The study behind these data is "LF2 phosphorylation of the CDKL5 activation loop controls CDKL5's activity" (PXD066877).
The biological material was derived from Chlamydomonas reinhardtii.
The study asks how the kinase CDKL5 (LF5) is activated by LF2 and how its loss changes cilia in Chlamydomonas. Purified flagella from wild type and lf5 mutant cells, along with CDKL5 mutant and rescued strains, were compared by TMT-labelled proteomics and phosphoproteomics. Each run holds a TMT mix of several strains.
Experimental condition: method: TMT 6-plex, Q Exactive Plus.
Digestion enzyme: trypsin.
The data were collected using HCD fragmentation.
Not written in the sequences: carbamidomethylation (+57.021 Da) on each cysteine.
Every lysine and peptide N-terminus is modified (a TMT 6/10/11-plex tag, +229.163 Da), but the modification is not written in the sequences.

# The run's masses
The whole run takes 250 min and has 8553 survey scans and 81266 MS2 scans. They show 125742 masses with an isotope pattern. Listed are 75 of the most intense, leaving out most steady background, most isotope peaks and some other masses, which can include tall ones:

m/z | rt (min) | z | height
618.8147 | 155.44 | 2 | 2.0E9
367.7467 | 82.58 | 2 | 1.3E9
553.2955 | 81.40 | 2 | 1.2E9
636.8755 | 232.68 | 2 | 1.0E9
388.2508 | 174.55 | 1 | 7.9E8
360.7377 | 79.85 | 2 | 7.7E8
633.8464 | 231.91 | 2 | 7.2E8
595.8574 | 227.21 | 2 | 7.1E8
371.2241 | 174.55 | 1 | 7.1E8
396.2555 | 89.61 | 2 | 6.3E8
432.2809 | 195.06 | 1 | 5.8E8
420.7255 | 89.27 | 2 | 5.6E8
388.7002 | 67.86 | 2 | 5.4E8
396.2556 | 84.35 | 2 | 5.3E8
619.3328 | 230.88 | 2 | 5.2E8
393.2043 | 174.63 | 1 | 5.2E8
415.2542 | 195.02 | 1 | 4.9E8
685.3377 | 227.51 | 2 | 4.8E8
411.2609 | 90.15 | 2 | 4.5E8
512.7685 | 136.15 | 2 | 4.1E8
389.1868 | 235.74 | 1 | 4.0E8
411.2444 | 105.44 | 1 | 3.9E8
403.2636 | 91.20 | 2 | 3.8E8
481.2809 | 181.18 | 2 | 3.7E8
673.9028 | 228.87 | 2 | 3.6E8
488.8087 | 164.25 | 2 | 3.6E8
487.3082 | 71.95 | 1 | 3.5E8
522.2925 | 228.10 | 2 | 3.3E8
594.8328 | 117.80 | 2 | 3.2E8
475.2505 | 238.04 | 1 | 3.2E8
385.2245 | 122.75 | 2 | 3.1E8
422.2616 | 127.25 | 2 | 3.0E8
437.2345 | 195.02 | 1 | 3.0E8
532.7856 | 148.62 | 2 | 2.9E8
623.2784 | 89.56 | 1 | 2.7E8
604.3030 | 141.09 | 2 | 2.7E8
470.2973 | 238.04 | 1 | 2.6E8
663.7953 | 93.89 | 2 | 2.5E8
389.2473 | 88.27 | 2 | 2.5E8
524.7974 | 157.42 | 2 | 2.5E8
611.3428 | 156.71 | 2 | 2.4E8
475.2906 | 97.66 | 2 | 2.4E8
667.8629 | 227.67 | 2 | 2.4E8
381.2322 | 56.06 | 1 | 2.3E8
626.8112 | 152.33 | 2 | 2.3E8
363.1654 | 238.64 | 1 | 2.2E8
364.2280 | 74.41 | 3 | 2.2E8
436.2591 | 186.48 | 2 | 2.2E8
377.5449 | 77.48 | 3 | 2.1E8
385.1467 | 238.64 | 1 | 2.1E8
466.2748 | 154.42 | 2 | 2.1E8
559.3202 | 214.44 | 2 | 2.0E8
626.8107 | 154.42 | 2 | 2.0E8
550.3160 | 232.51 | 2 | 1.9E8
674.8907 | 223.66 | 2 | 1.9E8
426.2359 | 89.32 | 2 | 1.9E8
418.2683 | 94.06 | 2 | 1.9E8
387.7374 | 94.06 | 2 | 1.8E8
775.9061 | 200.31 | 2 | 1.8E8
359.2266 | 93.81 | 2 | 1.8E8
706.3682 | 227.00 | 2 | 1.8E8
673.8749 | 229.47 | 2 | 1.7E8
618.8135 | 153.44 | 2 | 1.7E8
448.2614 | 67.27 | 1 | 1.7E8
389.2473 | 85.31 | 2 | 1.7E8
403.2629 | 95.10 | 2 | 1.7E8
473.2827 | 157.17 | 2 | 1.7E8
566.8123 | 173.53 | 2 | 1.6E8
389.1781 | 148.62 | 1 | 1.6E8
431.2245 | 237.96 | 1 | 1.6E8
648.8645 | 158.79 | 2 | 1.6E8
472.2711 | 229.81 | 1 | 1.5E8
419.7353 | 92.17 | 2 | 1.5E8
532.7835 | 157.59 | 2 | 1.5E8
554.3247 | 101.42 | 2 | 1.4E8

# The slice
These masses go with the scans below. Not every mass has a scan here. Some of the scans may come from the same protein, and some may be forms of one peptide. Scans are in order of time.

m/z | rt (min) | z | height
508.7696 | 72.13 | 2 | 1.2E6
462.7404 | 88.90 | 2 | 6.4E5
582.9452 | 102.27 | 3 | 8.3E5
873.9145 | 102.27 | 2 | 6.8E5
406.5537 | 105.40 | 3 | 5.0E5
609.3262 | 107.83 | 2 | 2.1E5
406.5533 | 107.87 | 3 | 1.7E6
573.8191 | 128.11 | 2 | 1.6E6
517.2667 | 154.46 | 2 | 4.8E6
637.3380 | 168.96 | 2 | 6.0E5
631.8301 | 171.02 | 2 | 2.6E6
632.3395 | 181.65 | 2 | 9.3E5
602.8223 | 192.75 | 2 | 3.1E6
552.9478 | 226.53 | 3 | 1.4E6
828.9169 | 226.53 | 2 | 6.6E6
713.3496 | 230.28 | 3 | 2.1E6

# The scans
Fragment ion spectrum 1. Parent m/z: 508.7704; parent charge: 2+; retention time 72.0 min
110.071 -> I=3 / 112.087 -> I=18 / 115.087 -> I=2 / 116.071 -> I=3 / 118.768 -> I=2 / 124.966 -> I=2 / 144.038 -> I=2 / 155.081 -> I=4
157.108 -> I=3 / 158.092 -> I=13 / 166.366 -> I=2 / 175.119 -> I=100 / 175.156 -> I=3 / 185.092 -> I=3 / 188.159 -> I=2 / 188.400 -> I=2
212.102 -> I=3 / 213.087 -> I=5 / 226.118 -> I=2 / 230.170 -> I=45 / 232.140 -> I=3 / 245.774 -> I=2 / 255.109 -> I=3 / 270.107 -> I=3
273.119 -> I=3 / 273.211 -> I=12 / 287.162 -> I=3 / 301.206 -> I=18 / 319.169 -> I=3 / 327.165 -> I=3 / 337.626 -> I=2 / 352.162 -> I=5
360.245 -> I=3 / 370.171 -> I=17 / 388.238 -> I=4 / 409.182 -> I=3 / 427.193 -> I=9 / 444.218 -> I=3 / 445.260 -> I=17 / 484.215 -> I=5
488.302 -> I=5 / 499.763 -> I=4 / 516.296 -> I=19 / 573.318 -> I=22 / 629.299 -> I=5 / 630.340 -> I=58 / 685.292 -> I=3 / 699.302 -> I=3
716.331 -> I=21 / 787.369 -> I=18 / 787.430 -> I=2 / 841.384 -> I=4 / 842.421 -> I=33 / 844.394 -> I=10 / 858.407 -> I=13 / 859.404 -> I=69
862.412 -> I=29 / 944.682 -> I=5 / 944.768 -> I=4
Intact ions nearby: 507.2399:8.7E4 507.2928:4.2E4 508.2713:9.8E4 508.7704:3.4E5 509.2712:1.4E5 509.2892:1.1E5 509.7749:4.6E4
Assigned peaks:
112.087,imm. R-NH3
155.081,internal-GP
157.108,y1-H2O
158.092,y1-NH3
175.119,y1
185.092,internal-PD-CO
212.102,internal-GGP
213.087,internal-PD
230.170,tag ion
270.107,internal-GPD
273.119,y2-NH3
273.211,a1
301.206,b1
360.245,a2
370.171,y3-NH3
388.238,b2
427.193,y4-NH3
444.218,y4
445.260,b3
484.215,y5-NH3
488.302,a4
499.763,prec-H2O++
516.296,b4
573.318,b5
629.299,y7
630.340,b6
699.302,y8-NH3
716.331,y8
842.421,b8
Suggested sequence: ASGAGGPDR [95%]

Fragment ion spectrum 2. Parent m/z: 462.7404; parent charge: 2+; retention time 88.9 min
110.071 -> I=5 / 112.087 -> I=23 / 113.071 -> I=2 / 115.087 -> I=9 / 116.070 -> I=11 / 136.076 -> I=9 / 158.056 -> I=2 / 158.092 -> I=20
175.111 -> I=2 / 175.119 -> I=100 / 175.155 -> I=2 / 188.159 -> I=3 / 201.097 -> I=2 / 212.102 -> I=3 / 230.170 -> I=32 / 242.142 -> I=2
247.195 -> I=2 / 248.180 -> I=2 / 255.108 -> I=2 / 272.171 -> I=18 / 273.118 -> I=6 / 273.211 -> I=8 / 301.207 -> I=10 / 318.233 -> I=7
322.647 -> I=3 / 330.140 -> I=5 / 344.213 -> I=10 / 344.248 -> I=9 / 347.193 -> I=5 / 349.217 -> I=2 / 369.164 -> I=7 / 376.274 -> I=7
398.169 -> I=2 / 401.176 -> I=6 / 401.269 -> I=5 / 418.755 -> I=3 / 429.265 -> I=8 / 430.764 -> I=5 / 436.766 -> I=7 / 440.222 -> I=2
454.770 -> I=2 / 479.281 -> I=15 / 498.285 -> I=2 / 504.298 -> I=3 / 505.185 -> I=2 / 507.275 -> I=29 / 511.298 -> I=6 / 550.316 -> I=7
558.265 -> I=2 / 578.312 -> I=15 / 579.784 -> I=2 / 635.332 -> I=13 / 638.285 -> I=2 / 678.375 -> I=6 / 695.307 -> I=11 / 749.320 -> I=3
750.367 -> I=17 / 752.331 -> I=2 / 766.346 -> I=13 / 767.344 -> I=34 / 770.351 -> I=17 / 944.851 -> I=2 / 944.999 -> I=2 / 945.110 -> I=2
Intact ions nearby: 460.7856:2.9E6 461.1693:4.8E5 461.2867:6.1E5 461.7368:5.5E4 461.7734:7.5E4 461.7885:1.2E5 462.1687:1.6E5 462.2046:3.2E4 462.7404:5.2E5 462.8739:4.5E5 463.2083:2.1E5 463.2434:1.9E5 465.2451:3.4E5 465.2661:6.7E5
Assigned peaks:
112.087,imm. R-NH3
136.076,imm. Y
158.092,y1-NH3
175.119,y1
230.170,tag ion
273.118,y2-NH3
330.140,y3-NH3
344.213,b2
401.176,y4-NH3
479.281,a3
507.275,b3
550.316,a4
578.312,b4
635.332,b5
638.285,y6
750.367,b6
Suggested sequence: GGYAGDR [99%]

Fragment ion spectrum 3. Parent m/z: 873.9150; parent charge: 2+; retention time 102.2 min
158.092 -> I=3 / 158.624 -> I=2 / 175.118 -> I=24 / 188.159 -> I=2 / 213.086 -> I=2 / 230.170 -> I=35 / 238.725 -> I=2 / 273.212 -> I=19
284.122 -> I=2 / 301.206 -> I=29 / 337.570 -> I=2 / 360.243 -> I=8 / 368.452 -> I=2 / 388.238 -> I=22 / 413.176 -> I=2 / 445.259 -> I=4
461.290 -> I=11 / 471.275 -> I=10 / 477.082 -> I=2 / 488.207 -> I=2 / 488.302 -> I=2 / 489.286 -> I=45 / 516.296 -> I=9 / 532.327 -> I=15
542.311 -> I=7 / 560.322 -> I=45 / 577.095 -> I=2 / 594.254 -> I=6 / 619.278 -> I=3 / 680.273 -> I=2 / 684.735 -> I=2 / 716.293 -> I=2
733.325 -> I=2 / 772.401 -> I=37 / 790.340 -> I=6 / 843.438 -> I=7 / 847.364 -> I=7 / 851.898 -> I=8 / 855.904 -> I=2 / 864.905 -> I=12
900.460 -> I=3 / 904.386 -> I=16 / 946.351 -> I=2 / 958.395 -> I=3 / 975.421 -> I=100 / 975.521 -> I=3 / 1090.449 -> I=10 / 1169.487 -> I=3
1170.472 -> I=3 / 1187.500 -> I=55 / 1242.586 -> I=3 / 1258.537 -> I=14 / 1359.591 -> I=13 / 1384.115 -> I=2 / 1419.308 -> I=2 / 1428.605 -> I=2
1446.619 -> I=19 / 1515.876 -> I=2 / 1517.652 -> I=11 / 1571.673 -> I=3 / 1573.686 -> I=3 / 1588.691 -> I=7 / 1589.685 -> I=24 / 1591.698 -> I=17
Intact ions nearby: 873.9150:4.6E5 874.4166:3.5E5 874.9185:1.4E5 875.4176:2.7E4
Assigned peaks:
158.092,y1-NH3
175.118,y1
213.086,internal-PD
230.170,tag ion
273.212,a1
284.122,internal-APD
301.206,b1
360.243,a2
388.238,b2
461.290,a3
471.275,b3-H2O
489.286,b3
532.327,a4
542.311,b4-H2O
560.322,b4
594.254,y15++
619.278,y7
716.293,y9-NH3
733.325,y9
772.401,b6
790.340,y10
843.438,b7
847.364,y11
864.905,prec-H2O++
900.460,b8
904.386,y12
958.395,y13-NH3
975.421,y13
1090.449,y14
1169.487,y15-H2O
1170.472,y15-NH3
1187.500,y15
1242.586,b14
1258.537,y16
1359.591,y17
1428.605,y18-H2O
1446.619,y18
Suggested sequence: ASTAPDAGGGGGGGGGSER [99%]

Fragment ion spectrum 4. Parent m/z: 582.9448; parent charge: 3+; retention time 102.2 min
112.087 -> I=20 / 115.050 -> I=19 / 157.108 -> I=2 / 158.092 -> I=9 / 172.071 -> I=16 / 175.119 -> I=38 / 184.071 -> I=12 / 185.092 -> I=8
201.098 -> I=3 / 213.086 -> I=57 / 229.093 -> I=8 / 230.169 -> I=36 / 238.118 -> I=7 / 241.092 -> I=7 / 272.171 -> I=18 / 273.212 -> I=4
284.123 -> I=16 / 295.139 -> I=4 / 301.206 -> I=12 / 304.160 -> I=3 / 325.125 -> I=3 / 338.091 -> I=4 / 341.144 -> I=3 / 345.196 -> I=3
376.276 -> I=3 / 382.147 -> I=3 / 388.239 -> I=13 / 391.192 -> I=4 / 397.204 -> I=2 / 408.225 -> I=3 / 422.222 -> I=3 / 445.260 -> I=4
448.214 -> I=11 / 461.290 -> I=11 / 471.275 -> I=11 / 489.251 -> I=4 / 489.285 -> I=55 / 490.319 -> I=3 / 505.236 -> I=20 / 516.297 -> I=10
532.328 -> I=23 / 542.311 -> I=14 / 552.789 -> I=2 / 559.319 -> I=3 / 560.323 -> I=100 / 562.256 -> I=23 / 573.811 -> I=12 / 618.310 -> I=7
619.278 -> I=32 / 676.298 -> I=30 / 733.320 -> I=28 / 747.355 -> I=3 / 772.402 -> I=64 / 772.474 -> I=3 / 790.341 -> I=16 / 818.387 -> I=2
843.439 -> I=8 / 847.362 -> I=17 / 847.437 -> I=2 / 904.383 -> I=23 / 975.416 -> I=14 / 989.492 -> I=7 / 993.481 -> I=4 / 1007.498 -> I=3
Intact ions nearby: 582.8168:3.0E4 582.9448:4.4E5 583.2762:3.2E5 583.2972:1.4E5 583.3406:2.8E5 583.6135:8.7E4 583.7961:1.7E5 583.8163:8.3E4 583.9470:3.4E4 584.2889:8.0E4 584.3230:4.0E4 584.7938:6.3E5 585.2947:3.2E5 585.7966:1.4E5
Same neutral mass as scan 3, at another charge and at about the same time. The peaks in common include scan 3's b7, y1, y7, y9, y10, y11, y12 and y13.
Assigned peaks:
112.087,imm. R-NH3
115.050,internal-GG
157.108,y1-H2O
158.092,y1-NH3
172.071,internal-GGG
175.119,y1
185.092,internal-PD-CO
213.086,internal-PD
229.093,internal-GGGG
230.169,tag ion
273.212,a1
284.123,internal-APD
301.206,b1
304.160,y2
341.144,internal-PDAG
388.239,b2
391.192,y3
448.214,y4
461.290,a3
471.275,b3-H2O
489.285,b3
505.236,y5
532.328,a4
542.311,b4-H2O
560.323,b4
562.256,y6
619.278,y7
676.298,y8
733.320,y9
772.402,b6
790.341,y10
843.439,b7
847.362,y11
904.383,y12
975.416,y13
Suggested sequence: ASTAPDAGGGGGGGGGSER [99%]

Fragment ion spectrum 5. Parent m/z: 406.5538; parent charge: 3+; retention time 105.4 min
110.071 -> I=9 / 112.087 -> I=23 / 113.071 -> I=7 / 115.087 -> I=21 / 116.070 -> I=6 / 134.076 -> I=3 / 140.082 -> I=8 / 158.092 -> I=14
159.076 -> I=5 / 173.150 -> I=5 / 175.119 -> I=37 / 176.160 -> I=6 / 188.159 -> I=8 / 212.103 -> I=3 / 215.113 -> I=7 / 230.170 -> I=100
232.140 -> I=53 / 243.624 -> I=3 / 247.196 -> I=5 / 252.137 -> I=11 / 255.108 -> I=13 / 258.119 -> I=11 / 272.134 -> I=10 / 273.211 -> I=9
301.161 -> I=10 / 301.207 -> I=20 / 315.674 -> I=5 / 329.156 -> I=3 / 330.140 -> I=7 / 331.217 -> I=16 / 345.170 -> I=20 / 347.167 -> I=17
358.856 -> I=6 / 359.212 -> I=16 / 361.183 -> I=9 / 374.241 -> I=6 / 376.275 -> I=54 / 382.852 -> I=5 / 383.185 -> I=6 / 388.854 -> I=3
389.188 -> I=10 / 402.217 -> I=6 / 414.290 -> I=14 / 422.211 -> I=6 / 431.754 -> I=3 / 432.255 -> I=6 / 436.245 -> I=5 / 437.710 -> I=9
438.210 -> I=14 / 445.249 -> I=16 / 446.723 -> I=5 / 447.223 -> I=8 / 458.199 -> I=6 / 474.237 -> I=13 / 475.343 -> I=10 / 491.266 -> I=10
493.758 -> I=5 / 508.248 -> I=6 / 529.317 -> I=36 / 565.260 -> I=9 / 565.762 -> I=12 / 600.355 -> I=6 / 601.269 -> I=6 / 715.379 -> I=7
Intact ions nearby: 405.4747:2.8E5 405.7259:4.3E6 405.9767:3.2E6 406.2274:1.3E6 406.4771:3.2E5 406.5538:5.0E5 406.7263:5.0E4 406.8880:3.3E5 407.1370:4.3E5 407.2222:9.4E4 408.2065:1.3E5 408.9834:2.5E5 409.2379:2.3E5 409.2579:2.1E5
Assigned peaks:
112.087,imm. R-NH3
158.092,y1-NH3
175.119,y1
215.113,y2-NH3
230.170,tag ion
232.140,y2
243.624,y4-NH3++
252.137,y4++
273.211,a1
301.207,b1
329.156,y3-H2O
330.140,y3-NH3
345.170,y6++
347.167,y3
414.290,b2
436.245,b6++
458.199,internal-DADR
493.758,b7++
529.317,b3
600.355,b4
601.269,y5-NH3
715.379,b5
Suggested sequence: ALDADRDGR [99%]

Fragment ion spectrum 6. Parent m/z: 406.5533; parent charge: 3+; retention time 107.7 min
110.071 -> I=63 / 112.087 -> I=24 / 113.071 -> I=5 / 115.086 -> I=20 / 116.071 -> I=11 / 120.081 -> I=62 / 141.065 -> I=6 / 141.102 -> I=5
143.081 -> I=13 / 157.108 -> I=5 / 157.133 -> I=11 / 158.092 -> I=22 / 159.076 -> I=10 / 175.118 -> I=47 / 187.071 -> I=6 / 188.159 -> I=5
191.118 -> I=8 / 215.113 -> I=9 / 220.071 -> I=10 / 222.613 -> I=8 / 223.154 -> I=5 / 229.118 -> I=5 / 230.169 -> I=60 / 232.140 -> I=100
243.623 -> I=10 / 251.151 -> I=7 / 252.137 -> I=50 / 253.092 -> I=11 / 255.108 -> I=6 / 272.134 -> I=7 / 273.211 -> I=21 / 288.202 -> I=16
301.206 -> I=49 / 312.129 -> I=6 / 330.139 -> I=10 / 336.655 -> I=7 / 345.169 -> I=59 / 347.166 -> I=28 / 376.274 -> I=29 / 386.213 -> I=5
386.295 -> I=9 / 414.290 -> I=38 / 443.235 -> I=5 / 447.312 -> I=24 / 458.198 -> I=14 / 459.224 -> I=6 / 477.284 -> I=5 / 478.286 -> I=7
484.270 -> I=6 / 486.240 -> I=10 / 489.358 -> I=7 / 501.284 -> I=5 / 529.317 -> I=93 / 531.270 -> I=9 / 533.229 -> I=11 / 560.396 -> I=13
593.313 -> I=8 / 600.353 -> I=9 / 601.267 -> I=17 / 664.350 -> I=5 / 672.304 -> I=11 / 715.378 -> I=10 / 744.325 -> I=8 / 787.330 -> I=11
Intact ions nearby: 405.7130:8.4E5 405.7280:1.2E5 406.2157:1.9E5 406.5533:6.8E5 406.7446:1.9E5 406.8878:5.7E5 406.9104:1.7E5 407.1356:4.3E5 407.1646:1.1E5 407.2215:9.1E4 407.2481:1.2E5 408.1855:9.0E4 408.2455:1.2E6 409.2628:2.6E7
Same precursor as scan 5, but 2 min later. Shared peaks include scan 5's b3, b4, b5, y1, y2, y3, y4++ and y6++.
Assigned peaks:
112.087,imm. R-NH3
157.108,y1-H2O
158.092,y1-NH3
159.076,internal-DA-CO
175.118,y1
187.071,internal-DA
215.113,y2-NH3
229.118,internal-LD
230.169,tag ion
232.140,y2
243.623,y4-NH3++
252.137,y4++
272.134,internal-DR
273.211,a1
301.206,b1
330.139,y3-NH3
336.655,y6-NH3++
345.169,y6++
347.166,y3
386.295,a2
414.290,b2
458.198,internal-DADR
459.224,y8++
486.240,y4-NH3
529.317,b3
600.353,b4
601.267,y5-NH3
672.304,y6-NH3
715.378,b5
787.330,y7-NH3
Suggested sequence: ALDADRDGR [99%]

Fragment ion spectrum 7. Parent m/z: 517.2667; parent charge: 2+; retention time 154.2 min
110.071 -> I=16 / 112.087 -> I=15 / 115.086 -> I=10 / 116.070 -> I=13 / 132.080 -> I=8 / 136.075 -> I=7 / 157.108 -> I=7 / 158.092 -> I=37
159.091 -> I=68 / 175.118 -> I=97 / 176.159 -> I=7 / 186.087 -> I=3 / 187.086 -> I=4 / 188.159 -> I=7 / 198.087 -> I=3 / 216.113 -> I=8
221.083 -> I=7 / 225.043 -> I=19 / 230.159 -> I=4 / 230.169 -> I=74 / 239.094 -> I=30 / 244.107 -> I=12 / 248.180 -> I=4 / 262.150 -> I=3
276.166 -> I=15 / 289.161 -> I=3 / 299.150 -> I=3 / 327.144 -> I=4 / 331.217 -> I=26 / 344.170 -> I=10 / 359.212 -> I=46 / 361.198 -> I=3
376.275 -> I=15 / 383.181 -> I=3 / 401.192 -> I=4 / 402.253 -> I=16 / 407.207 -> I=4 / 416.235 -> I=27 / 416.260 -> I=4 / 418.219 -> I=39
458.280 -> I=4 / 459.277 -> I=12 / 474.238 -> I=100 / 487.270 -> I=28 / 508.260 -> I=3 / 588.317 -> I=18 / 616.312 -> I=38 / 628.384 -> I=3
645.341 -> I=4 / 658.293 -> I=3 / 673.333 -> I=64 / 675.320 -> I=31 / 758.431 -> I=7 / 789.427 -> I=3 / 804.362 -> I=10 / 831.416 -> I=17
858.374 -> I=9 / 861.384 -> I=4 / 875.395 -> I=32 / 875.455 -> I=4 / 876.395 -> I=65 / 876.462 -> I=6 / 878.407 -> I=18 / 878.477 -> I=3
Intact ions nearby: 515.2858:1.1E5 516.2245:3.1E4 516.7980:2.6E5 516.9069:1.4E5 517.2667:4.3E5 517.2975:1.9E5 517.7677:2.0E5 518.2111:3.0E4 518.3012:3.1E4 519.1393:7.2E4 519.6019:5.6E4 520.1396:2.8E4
Assigned peaks:
112.087,imm. R-NH3
157.108,y1-H2O
158.092,y1-NH3
159.091,imm. W
175.118,y1
216.113,internal-GW-CO
230.169,tag ion
244.107,internal-GW
331.217,a1
344.170,y2-NH3
359.212,b1
361.198,y2
401.192,y3-NH3
416.235,b2
418.219,y3
459.277,a3
487.270,b3
508.260,prec-H2O++
588.317,a4
616.312,b4
645.341,a5
658.293,y6-NH3
673.333,b5
675.320,y6
Suggested sequence: EGAEGWR [99%]

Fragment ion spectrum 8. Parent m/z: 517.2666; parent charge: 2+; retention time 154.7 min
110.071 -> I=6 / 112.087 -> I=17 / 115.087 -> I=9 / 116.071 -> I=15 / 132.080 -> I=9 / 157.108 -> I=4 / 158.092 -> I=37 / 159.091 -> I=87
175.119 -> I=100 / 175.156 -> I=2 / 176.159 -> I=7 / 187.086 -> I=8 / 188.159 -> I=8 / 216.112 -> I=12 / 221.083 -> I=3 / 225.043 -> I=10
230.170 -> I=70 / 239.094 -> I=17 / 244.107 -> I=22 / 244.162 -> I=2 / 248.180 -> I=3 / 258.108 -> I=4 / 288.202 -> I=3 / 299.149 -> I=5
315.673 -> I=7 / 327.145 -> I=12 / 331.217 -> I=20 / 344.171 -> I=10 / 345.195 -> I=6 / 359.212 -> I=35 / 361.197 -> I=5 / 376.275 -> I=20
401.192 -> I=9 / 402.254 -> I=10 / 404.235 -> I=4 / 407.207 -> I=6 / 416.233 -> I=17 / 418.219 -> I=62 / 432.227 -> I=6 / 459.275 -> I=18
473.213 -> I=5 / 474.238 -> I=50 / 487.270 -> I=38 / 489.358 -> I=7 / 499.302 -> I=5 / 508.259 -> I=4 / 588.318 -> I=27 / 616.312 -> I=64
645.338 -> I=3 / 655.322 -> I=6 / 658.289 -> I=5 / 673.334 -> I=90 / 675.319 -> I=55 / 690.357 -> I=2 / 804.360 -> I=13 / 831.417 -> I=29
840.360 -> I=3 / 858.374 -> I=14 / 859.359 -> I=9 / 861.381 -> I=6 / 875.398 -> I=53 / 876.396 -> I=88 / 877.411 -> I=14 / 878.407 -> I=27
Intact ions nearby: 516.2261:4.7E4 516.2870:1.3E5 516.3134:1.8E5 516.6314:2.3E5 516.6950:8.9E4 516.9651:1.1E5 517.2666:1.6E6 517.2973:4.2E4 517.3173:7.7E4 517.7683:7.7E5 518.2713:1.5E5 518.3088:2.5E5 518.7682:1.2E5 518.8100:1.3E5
Same precursor as scan 7. Shared peaks include that scan's b2, b3, b4, b5, y1, y2, y3 and y6.
Assigned peaks:
112.087,imm. R-NH3
157.108,y1-H2O
158.092,y1-NH3
159.091,imm. W
175.119,y1
216.112,internal-GW-CO
230.170,tag ion
244.107,internal-GW
258.108,internal-GAE
331.217,a1
344.171,y2-NH3
359.212,b1
361.197,y2
401.192,y3-NH3
416.233,b2
418.219,y3
459.275,a3
487.270,b3
508.259,prec-H2O++
588.318,a4
616.312,b4
645.338,a5
655.322,b5-H2O
658.289,y6-NH3
673.334,b5
675.319,y6
Suggested sequence: EGAEGWR [99%]

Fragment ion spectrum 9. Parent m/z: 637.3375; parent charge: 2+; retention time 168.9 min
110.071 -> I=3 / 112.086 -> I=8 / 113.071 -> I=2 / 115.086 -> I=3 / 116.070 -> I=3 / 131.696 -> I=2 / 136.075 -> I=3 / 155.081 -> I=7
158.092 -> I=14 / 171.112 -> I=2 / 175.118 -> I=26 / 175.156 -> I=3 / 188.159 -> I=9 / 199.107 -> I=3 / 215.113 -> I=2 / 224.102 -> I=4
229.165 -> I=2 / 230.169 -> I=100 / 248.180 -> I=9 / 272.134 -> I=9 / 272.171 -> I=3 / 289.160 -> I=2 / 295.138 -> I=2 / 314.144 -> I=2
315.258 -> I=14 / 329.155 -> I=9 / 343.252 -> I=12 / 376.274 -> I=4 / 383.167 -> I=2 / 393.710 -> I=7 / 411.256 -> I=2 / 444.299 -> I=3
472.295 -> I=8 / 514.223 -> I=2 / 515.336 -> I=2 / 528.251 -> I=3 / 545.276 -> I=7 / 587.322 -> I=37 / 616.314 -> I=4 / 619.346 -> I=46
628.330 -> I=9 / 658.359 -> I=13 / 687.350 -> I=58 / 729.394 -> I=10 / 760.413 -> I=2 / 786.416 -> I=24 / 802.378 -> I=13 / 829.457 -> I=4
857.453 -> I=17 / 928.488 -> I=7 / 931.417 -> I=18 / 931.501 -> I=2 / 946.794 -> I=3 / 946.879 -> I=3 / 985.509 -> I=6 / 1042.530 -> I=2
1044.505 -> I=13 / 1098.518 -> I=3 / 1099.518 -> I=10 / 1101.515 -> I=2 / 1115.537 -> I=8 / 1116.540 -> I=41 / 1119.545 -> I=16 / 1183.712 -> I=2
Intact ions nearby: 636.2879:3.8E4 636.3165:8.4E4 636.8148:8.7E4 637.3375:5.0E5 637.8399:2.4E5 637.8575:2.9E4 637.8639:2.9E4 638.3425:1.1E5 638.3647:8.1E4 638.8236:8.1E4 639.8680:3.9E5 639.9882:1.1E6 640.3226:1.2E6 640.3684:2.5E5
Assigned peaks:
112.086,imm. R-NH3
158.092,y1-NH3
175.118,y1
215.113,y2-NH3
230.169,tag ion
272.134,y3-NH3
289.160,y3
315.258,a1
329.155,y4-NH3
343.252,b1
444.299,a2
472.295,b2
528.251,y7-NH3
545.276,y7
587.322,b3
616.314,y8
628.330,prec-H2O++
658.359,b4
687.350,y9
729.394,b5
786.416,b6
802.378,y10
829.457,a7
857.453,b7
928.488,b8
931.417,y11
985.509,b9
1042.530,b10
Suggested sequence: LEDAAGAAGGGR [99%]

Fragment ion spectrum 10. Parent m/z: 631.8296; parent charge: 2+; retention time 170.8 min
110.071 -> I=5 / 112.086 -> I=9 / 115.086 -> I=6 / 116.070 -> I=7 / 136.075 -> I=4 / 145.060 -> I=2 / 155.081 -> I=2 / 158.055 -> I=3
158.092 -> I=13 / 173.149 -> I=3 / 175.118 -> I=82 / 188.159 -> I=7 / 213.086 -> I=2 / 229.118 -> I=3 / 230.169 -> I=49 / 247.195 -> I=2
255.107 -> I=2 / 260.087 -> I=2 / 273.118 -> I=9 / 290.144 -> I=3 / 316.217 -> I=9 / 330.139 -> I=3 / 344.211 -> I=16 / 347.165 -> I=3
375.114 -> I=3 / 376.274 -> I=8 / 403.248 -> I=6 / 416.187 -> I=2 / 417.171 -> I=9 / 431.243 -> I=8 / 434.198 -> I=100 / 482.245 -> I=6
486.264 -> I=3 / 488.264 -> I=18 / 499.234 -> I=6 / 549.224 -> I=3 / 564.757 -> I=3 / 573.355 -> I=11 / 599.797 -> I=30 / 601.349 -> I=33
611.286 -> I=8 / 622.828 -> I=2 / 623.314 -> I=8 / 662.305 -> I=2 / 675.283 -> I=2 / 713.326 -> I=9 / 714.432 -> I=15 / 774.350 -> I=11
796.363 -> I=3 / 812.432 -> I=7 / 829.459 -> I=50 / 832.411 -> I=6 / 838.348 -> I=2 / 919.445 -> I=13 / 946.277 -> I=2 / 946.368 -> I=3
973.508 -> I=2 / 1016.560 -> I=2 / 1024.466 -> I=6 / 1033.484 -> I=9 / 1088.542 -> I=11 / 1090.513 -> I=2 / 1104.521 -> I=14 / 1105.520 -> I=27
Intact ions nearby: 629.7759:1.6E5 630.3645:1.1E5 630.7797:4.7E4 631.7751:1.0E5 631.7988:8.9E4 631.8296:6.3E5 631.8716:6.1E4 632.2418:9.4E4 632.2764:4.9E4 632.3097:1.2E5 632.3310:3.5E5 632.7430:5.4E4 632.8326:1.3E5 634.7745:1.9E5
Assigned peaks:
112.086,imm. R-NH3
145.060,internal-SG
158.092,y1-NH3
175.118,y1
229.118,internal-LD
230.169,tag ion
260.087,internal-DSG
273.118,y2-NH3
290.144,y2
316.217,a1
330.139,y3-NH3
344.211,b1
347.165,y3
375.114,internal-DSGD
403.248,a2
416.187,y4-H2O
417.171,y4-NH3
431.243,b2
434.198,y4
488.264,b3
549.224,y5
573.355,a4
601.349,b4
622.828,prec-H2O++
623.314,prec-NH3++
662.305,y6
714.432,b5
812.432,b6-NH3
829.459,b6
832.411,y8
919.445,y9
973.508,b8
1088.542,b9
Suggested sequence: NSGLLDSGDR [99%]

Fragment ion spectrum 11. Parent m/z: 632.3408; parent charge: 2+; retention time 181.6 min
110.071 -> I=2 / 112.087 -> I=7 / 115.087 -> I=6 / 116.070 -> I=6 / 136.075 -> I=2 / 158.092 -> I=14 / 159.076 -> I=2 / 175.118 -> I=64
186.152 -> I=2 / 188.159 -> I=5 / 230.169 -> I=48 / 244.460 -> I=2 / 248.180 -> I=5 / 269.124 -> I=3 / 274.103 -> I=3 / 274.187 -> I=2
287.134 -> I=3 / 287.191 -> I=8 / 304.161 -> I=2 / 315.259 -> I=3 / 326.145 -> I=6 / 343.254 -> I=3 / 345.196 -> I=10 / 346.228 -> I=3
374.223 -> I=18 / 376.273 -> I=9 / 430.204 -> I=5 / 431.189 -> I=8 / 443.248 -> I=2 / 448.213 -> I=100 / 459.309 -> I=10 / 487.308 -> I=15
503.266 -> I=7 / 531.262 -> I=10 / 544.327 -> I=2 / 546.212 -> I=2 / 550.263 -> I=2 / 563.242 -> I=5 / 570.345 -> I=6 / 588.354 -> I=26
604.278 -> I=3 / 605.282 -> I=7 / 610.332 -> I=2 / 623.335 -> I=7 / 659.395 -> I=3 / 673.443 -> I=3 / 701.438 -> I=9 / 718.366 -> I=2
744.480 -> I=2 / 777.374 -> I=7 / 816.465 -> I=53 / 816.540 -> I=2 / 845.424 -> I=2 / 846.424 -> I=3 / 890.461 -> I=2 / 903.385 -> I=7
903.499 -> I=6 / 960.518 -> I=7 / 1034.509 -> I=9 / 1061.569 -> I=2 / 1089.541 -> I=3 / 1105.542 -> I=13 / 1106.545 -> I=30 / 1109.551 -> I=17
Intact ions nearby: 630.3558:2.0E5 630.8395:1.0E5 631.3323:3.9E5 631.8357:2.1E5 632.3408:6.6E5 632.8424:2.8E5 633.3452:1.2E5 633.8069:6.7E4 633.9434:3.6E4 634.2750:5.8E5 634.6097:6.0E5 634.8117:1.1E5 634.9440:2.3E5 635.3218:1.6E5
Assigned peaks:
112.087,imm. R-NH3
158.092,y1-NH3
175.118,y1
230.169,tag ion
274.103,internal-SGE
287.134,y2-NH3
287.191,b1
304.161,y2
346.228,a2
374.223,b2
430.204,y4-H2O
431.189,y4-NH3
443.248,internal-ITLD
448.213,y4
459.309,a3
487.308,b3
546.212,y5-NH3
563.242,y5
570.345,b4-H2O
588.354,b4
623.335,prec-H2O++
673.443,a5
701.438,b5
777.374,y7
816.465,b6
890.461,y8
903.499,b7
960.518,b8
Suggested sequence: GSITLDSGER [99%]

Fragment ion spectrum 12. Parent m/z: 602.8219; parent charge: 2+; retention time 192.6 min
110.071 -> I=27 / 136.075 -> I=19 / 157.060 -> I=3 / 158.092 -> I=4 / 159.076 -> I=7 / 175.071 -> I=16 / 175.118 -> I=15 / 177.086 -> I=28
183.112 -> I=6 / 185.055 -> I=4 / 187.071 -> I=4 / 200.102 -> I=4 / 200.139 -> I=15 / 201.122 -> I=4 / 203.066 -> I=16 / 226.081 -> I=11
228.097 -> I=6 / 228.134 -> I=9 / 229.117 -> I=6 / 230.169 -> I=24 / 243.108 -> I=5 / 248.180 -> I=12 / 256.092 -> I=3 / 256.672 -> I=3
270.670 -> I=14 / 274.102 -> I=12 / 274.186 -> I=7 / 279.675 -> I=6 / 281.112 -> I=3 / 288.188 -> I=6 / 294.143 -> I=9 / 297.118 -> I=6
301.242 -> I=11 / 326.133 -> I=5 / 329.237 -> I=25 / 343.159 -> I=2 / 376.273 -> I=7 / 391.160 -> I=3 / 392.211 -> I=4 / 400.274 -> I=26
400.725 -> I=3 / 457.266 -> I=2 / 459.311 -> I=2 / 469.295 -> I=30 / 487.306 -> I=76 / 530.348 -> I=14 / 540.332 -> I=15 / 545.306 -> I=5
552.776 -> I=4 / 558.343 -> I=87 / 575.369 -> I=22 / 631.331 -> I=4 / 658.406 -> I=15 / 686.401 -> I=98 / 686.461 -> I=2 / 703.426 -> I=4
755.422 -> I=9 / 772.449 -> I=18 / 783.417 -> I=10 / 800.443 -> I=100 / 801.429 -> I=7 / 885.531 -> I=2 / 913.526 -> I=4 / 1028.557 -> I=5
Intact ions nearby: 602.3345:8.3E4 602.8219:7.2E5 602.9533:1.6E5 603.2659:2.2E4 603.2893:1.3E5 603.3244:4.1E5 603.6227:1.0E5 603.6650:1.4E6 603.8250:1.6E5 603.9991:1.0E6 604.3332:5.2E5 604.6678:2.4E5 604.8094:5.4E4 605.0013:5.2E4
Assigned peaks:
159.076,y2-H2O
175.071,internal-DS-CO
177.086,y2
185.055,internal-DS-H2O
200.102,internal-AQ
200.139,internal-NI-CO
201.122,internal-ID-CO
203.066,internal-DS
228.134,internal-NI
229.117,internal-ID
230.169,tag ion
243.108,internal-QN
274.102,y3-H2O
301.242,a1
329.237,b1
343.159,internal-NID
400.274,b2
459.311,a3
469.295,b3-H2O
487.306,b3
530.348,a4
540.332,b4-H2O
558.343,b4
658.406,a5
686.401,b5
772.449,a6
783.417,b6-NH3
800.443,b6
885.531,a7
913.526,b7
1028.557,b8
Suggested sequence: VASAQNIDSA [98%]

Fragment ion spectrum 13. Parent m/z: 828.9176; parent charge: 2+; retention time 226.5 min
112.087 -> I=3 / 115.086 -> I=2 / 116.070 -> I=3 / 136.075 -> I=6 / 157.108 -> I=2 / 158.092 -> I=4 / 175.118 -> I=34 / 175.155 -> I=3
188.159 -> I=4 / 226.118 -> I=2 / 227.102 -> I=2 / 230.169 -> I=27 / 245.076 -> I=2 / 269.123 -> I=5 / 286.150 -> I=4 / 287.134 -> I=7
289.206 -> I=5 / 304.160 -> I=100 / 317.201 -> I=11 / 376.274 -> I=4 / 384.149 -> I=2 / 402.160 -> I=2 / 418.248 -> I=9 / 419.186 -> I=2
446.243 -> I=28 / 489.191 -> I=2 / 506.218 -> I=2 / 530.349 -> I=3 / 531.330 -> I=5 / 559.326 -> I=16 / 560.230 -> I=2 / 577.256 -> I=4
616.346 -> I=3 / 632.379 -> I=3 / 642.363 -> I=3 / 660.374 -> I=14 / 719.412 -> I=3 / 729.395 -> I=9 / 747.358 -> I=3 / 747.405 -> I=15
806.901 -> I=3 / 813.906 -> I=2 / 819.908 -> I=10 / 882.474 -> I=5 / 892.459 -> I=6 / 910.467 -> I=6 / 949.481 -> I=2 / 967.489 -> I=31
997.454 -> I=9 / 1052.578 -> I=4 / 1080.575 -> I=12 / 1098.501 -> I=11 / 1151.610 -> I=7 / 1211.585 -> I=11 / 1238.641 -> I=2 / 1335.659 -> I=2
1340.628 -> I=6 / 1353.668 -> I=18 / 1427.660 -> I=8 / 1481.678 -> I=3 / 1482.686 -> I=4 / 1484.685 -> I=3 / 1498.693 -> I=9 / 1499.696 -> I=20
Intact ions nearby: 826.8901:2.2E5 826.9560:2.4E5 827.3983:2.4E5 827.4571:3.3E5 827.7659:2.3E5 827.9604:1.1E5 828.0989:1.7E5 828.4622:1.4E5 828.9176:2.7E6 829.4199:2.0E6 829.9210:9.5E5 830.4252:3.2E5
Assigned peaks:
112.087,imm. R-NH3
136.075,imm. Y
157.108,y1-H2O
158.092,y1-NH3
175.118,y1
230.169,tag ion
245.076,internal-DE
286.150,y2-H2O
287.134,y2-NH3
289.206,a1
304.160,y2
317.201,b1
402.160,y3-NH3
418.248,a2
419.186,y3
446.243,b2
489.191,y4-NH3
506.218,y4
531.330,a3
559.326,b3
560.230,y5-NH3
577.256,y5
632.379,a4
642.363,b4-H2O
660.374,b4
719.412,a5
729.395,b5-H2O
747.358,y7
747.405,b5
819.908,prec-H2O++
882.474,a6
892.459,b6-H2O
910.467,b6
949.481,b7-H2O
967.489,b7
997.454,y9
1052.578,a8
1080.575,b8
1098.501,y10
1151.610,b9
1211.585,y11
1238.641,b10
1335.659,b11-H2O
1340.628,y12
1353.668,b11
Suggested sequence: SELTSYGLASDER [99%]

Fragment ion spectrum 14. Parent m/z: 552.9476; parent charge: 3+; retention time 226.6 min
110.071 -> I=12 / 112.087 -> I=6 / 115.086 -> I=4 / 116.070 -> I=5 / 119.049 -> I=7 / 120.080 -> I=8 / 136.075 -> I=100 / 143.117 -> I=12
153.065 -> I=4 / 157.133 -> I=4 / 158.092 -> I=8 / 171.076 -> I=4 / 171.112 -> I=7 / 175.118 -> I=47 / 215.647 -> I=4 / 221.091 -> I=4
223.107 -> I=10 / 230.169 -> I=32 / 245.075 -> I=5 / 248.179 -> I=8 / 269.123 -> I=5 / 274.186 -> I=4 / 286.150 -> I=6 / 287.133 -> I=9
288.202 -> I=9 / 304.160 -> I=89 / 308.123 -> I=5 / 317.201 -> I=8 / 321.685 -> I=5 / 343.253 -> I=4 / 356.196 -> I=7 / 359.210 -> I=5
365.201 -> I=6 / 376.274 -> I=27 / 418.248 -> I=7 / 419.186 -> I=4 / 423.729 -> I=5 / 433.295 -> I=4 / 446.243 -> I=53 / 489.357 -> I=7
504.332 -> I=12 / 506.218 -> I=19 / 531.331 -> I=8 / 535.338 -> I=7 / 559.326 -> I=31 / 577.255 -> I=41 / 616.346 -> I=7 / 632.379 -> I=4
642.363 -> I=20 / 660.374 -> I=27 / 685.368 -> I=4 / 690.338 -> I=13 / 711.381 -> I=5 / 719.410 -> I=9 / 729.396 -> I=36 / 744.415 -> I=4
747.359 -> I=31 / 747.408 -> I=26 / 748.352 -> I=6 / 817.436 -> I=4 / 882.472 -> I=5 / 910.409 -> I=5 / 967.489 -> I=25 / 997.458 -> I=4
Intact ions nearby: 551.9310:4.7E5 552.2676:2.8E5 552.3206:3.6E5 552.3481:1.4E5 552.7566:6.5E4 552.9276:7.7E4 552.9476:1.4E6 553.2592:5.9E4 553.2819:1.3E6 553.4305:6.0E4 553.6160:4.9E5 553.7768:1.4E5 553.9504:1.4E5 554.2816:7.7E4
The same neutral mass as scan 13, in a different charge state and at about the same time. The peaks in common include that scan's b7, y1, y2, y3, y4, y5, y7 and y9.
Assigned peaks:
112.087,imm. R-NH3
136.075,imm. Y
143.117,internal-GL-CO
158.092,y1-NH3
171.112,internal-GL
175.118,y1
221.091,internal-YG
230.169,tag ion
245.075,internal-DE
286.150,y2-H2O
287.133,y2-NH3
304.160,y2
308.123,internal-SYG
317.201,b1
418.248,a2
419.186,y3
446.243,b2
506.218,y4
531.331,a3
559.326,b3
577.255,y5
632.379,a4
642.363,b4-H2O
660.374,b4
690.338,y6
719.410,a5
729.396,b5-H2O
747.359,y7
747.408,b5
967.489,b7
997.458,y9
Suggested sequence: SELTSYGLASDER [99%]

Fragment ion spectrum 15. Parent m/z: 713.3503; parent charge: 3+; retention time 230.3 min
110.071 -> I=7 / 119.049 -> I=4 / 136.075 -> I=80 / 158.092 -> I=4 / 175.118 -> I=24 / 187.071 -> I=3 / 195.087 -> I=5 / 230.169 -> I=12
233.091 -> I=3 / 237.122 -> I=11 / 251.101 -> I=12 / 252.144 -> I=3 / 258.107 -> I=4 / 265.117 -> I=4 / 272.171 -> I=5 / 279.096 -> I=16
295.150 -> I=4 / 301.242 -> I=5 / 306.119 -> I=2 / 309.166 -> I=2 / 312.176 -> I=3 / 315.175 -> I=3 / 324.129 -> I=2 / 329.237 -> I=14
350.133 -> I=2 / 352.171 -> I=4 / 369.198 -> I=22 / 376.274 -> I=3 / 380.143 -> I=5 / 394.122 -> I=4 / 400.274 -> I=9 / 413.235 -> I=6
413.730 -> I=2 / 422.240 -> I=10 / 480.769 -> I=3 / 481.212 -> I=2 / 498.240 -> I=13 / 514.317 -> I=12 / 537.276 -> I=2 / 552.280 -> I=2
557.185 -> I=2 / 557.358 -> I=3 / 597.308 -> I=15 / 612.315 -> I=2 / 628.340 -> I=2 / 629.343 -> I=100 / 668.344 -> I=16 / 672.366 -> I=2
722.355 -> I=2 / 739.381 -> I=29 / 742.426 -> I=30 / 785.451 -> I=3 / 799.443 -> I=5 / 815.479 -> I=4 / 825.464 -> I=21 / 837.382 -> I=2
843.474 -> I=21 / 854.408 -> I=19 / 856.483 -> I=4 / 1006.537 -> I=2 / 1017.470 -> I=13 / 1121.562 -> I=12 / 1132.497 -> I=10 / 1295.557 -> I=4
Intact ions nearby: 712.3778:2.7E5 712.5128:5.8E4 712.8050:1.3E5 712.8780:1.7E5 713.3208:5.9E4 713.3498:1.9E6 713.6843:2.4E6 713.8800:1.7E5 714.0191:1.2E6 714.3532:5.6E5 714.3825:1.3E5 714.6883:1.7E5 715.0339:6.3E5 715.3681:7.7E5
Assigned peaks:
110.071,imm. H
136.075,imm. Y
158.092,y1-NH3
175.118,y1
187.071,internal-DA
195.087,internal-GH
230.169,tag ion
237.122,internal-TY-CO
251.101,internal-YD-CO
258.107,internal-DAA
265.117,internal-TY
279.096,internal-YD
295.150,y2-NH3
301.242,a1
306.119,internal-EGH-H2O
312.176,y2
324.129,internal-EGH
329.237,b1
350.133,internal-YDA
352.171,y3-NH3
369.198,y3
380.143,internal-TYD
394.122,internal-DYD
400.274,b2
481.212,y4-NH3
498.240,y4
514.317,b3
557.185,internal-YDYD
597.308,y5
612.315,b4-NH3
629.343,b4
668.344,y6
722.355,y7-NH3
739.381,y7
742.426,b5
815.479,a6
825.464,b6-H2O
837.382,y8-NH3
843.474,b6
854.408,y8
1006.537,b7
1017.470,y9
1121.562,b8
1132.497,y10
1295.557,y11
Suggested sequence: VANDLTYDYDAAVEGHR [99%]

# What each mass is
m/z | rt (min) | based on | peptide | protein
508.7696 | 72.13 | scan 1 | ASGAGGPDR | Protein kinase domain-containing protein (A0A2K3DF38)
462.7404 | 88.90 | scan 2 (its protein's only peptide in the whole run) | GGYAGDR | RRM domain-containing protein (A0A2K3CQV3) (rests on one peptide)
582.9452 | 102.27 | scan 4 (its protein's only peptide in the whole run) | ASTAPDAGGGGGGGGGSER | Uncharacterized protein (A8ITB6) (rests on one peptide)
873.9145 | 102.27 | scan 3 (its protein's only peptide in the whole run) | ASTAPDAGGGGGGGGGSER | Uncharacterized protein (A8ITB6) (rests on one peptide)
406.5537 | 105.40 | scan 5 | ALDADRDGR | EF-hand domain-containing protein (A0A2K3CX80)
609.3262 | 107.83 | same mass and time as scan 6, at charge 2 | ALDADRDGR | EF-hand domain-containing protein (A0A2K3CX80)
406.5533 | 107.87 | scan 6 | ALDADRDGR | EF-hand domain-containing protein (A0A2K3CX80)
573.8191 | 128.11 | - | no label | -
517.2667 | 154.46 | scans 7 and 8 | EGAEGWR | Uncharacterized protein (A8J3W1)
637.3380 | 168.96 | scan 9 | LEDAAGAAGGGR | Protein kinase domain-containing protein (A0A2K3DF38)
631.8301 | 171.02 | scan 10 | NSGLLDSGDR | Uncharacterized protein (A0A2K3CYS3)
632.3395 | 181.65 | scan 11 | GSITLDSGER | EF-hand domain-containing protein (A0A2K3CX80)
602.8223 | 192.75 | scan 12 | VASAQNIDSA | Uncharacterized protein (A8J3W1)
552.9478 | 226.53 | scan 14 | SELTSYGLASDER | EF-hand domain-containing protein (A0A2K3CX80)
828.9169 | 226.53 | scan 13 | SELTSYGLASDER | EF-hand domain-containing protein (A0A2K3CX80)
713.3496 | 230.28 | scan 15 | VANDLTYDYDAAVEGHR | Uncharacterized protein (A0A2K3CYS3)

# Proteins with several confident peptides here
- Scans 1 and 9: 2 peptides of Protein kinase domain-containing protein (CHLRE_09g402478v5, A0A2K3DF38). These scans cover residues 1104-1112 and 1453-1464 of its 1480 residues.
- Scans 5, 6, 11, 13 and 14: 3 peptides of EF-hand domain-containing protein (CHLRE_14g609202v5, A0A2K3CX80). These scans cover residues 190-202, 560-569 and 643-651 of its 715 residues.
- Scans 7, 8 and 12: 2 peptides of Uncharacterized protein (CHLRE_16g680700v5, A8J3W1). These scans cover residues 252-258 and 279-288 of its 288 residues.
- Scans 10 and 15: 2 peptides of Uncharacterized protein (CHLRE_14g631650v5, A0A2K3CYS3). These scans cover residues 59-68 and 647-663 of its 693 residues.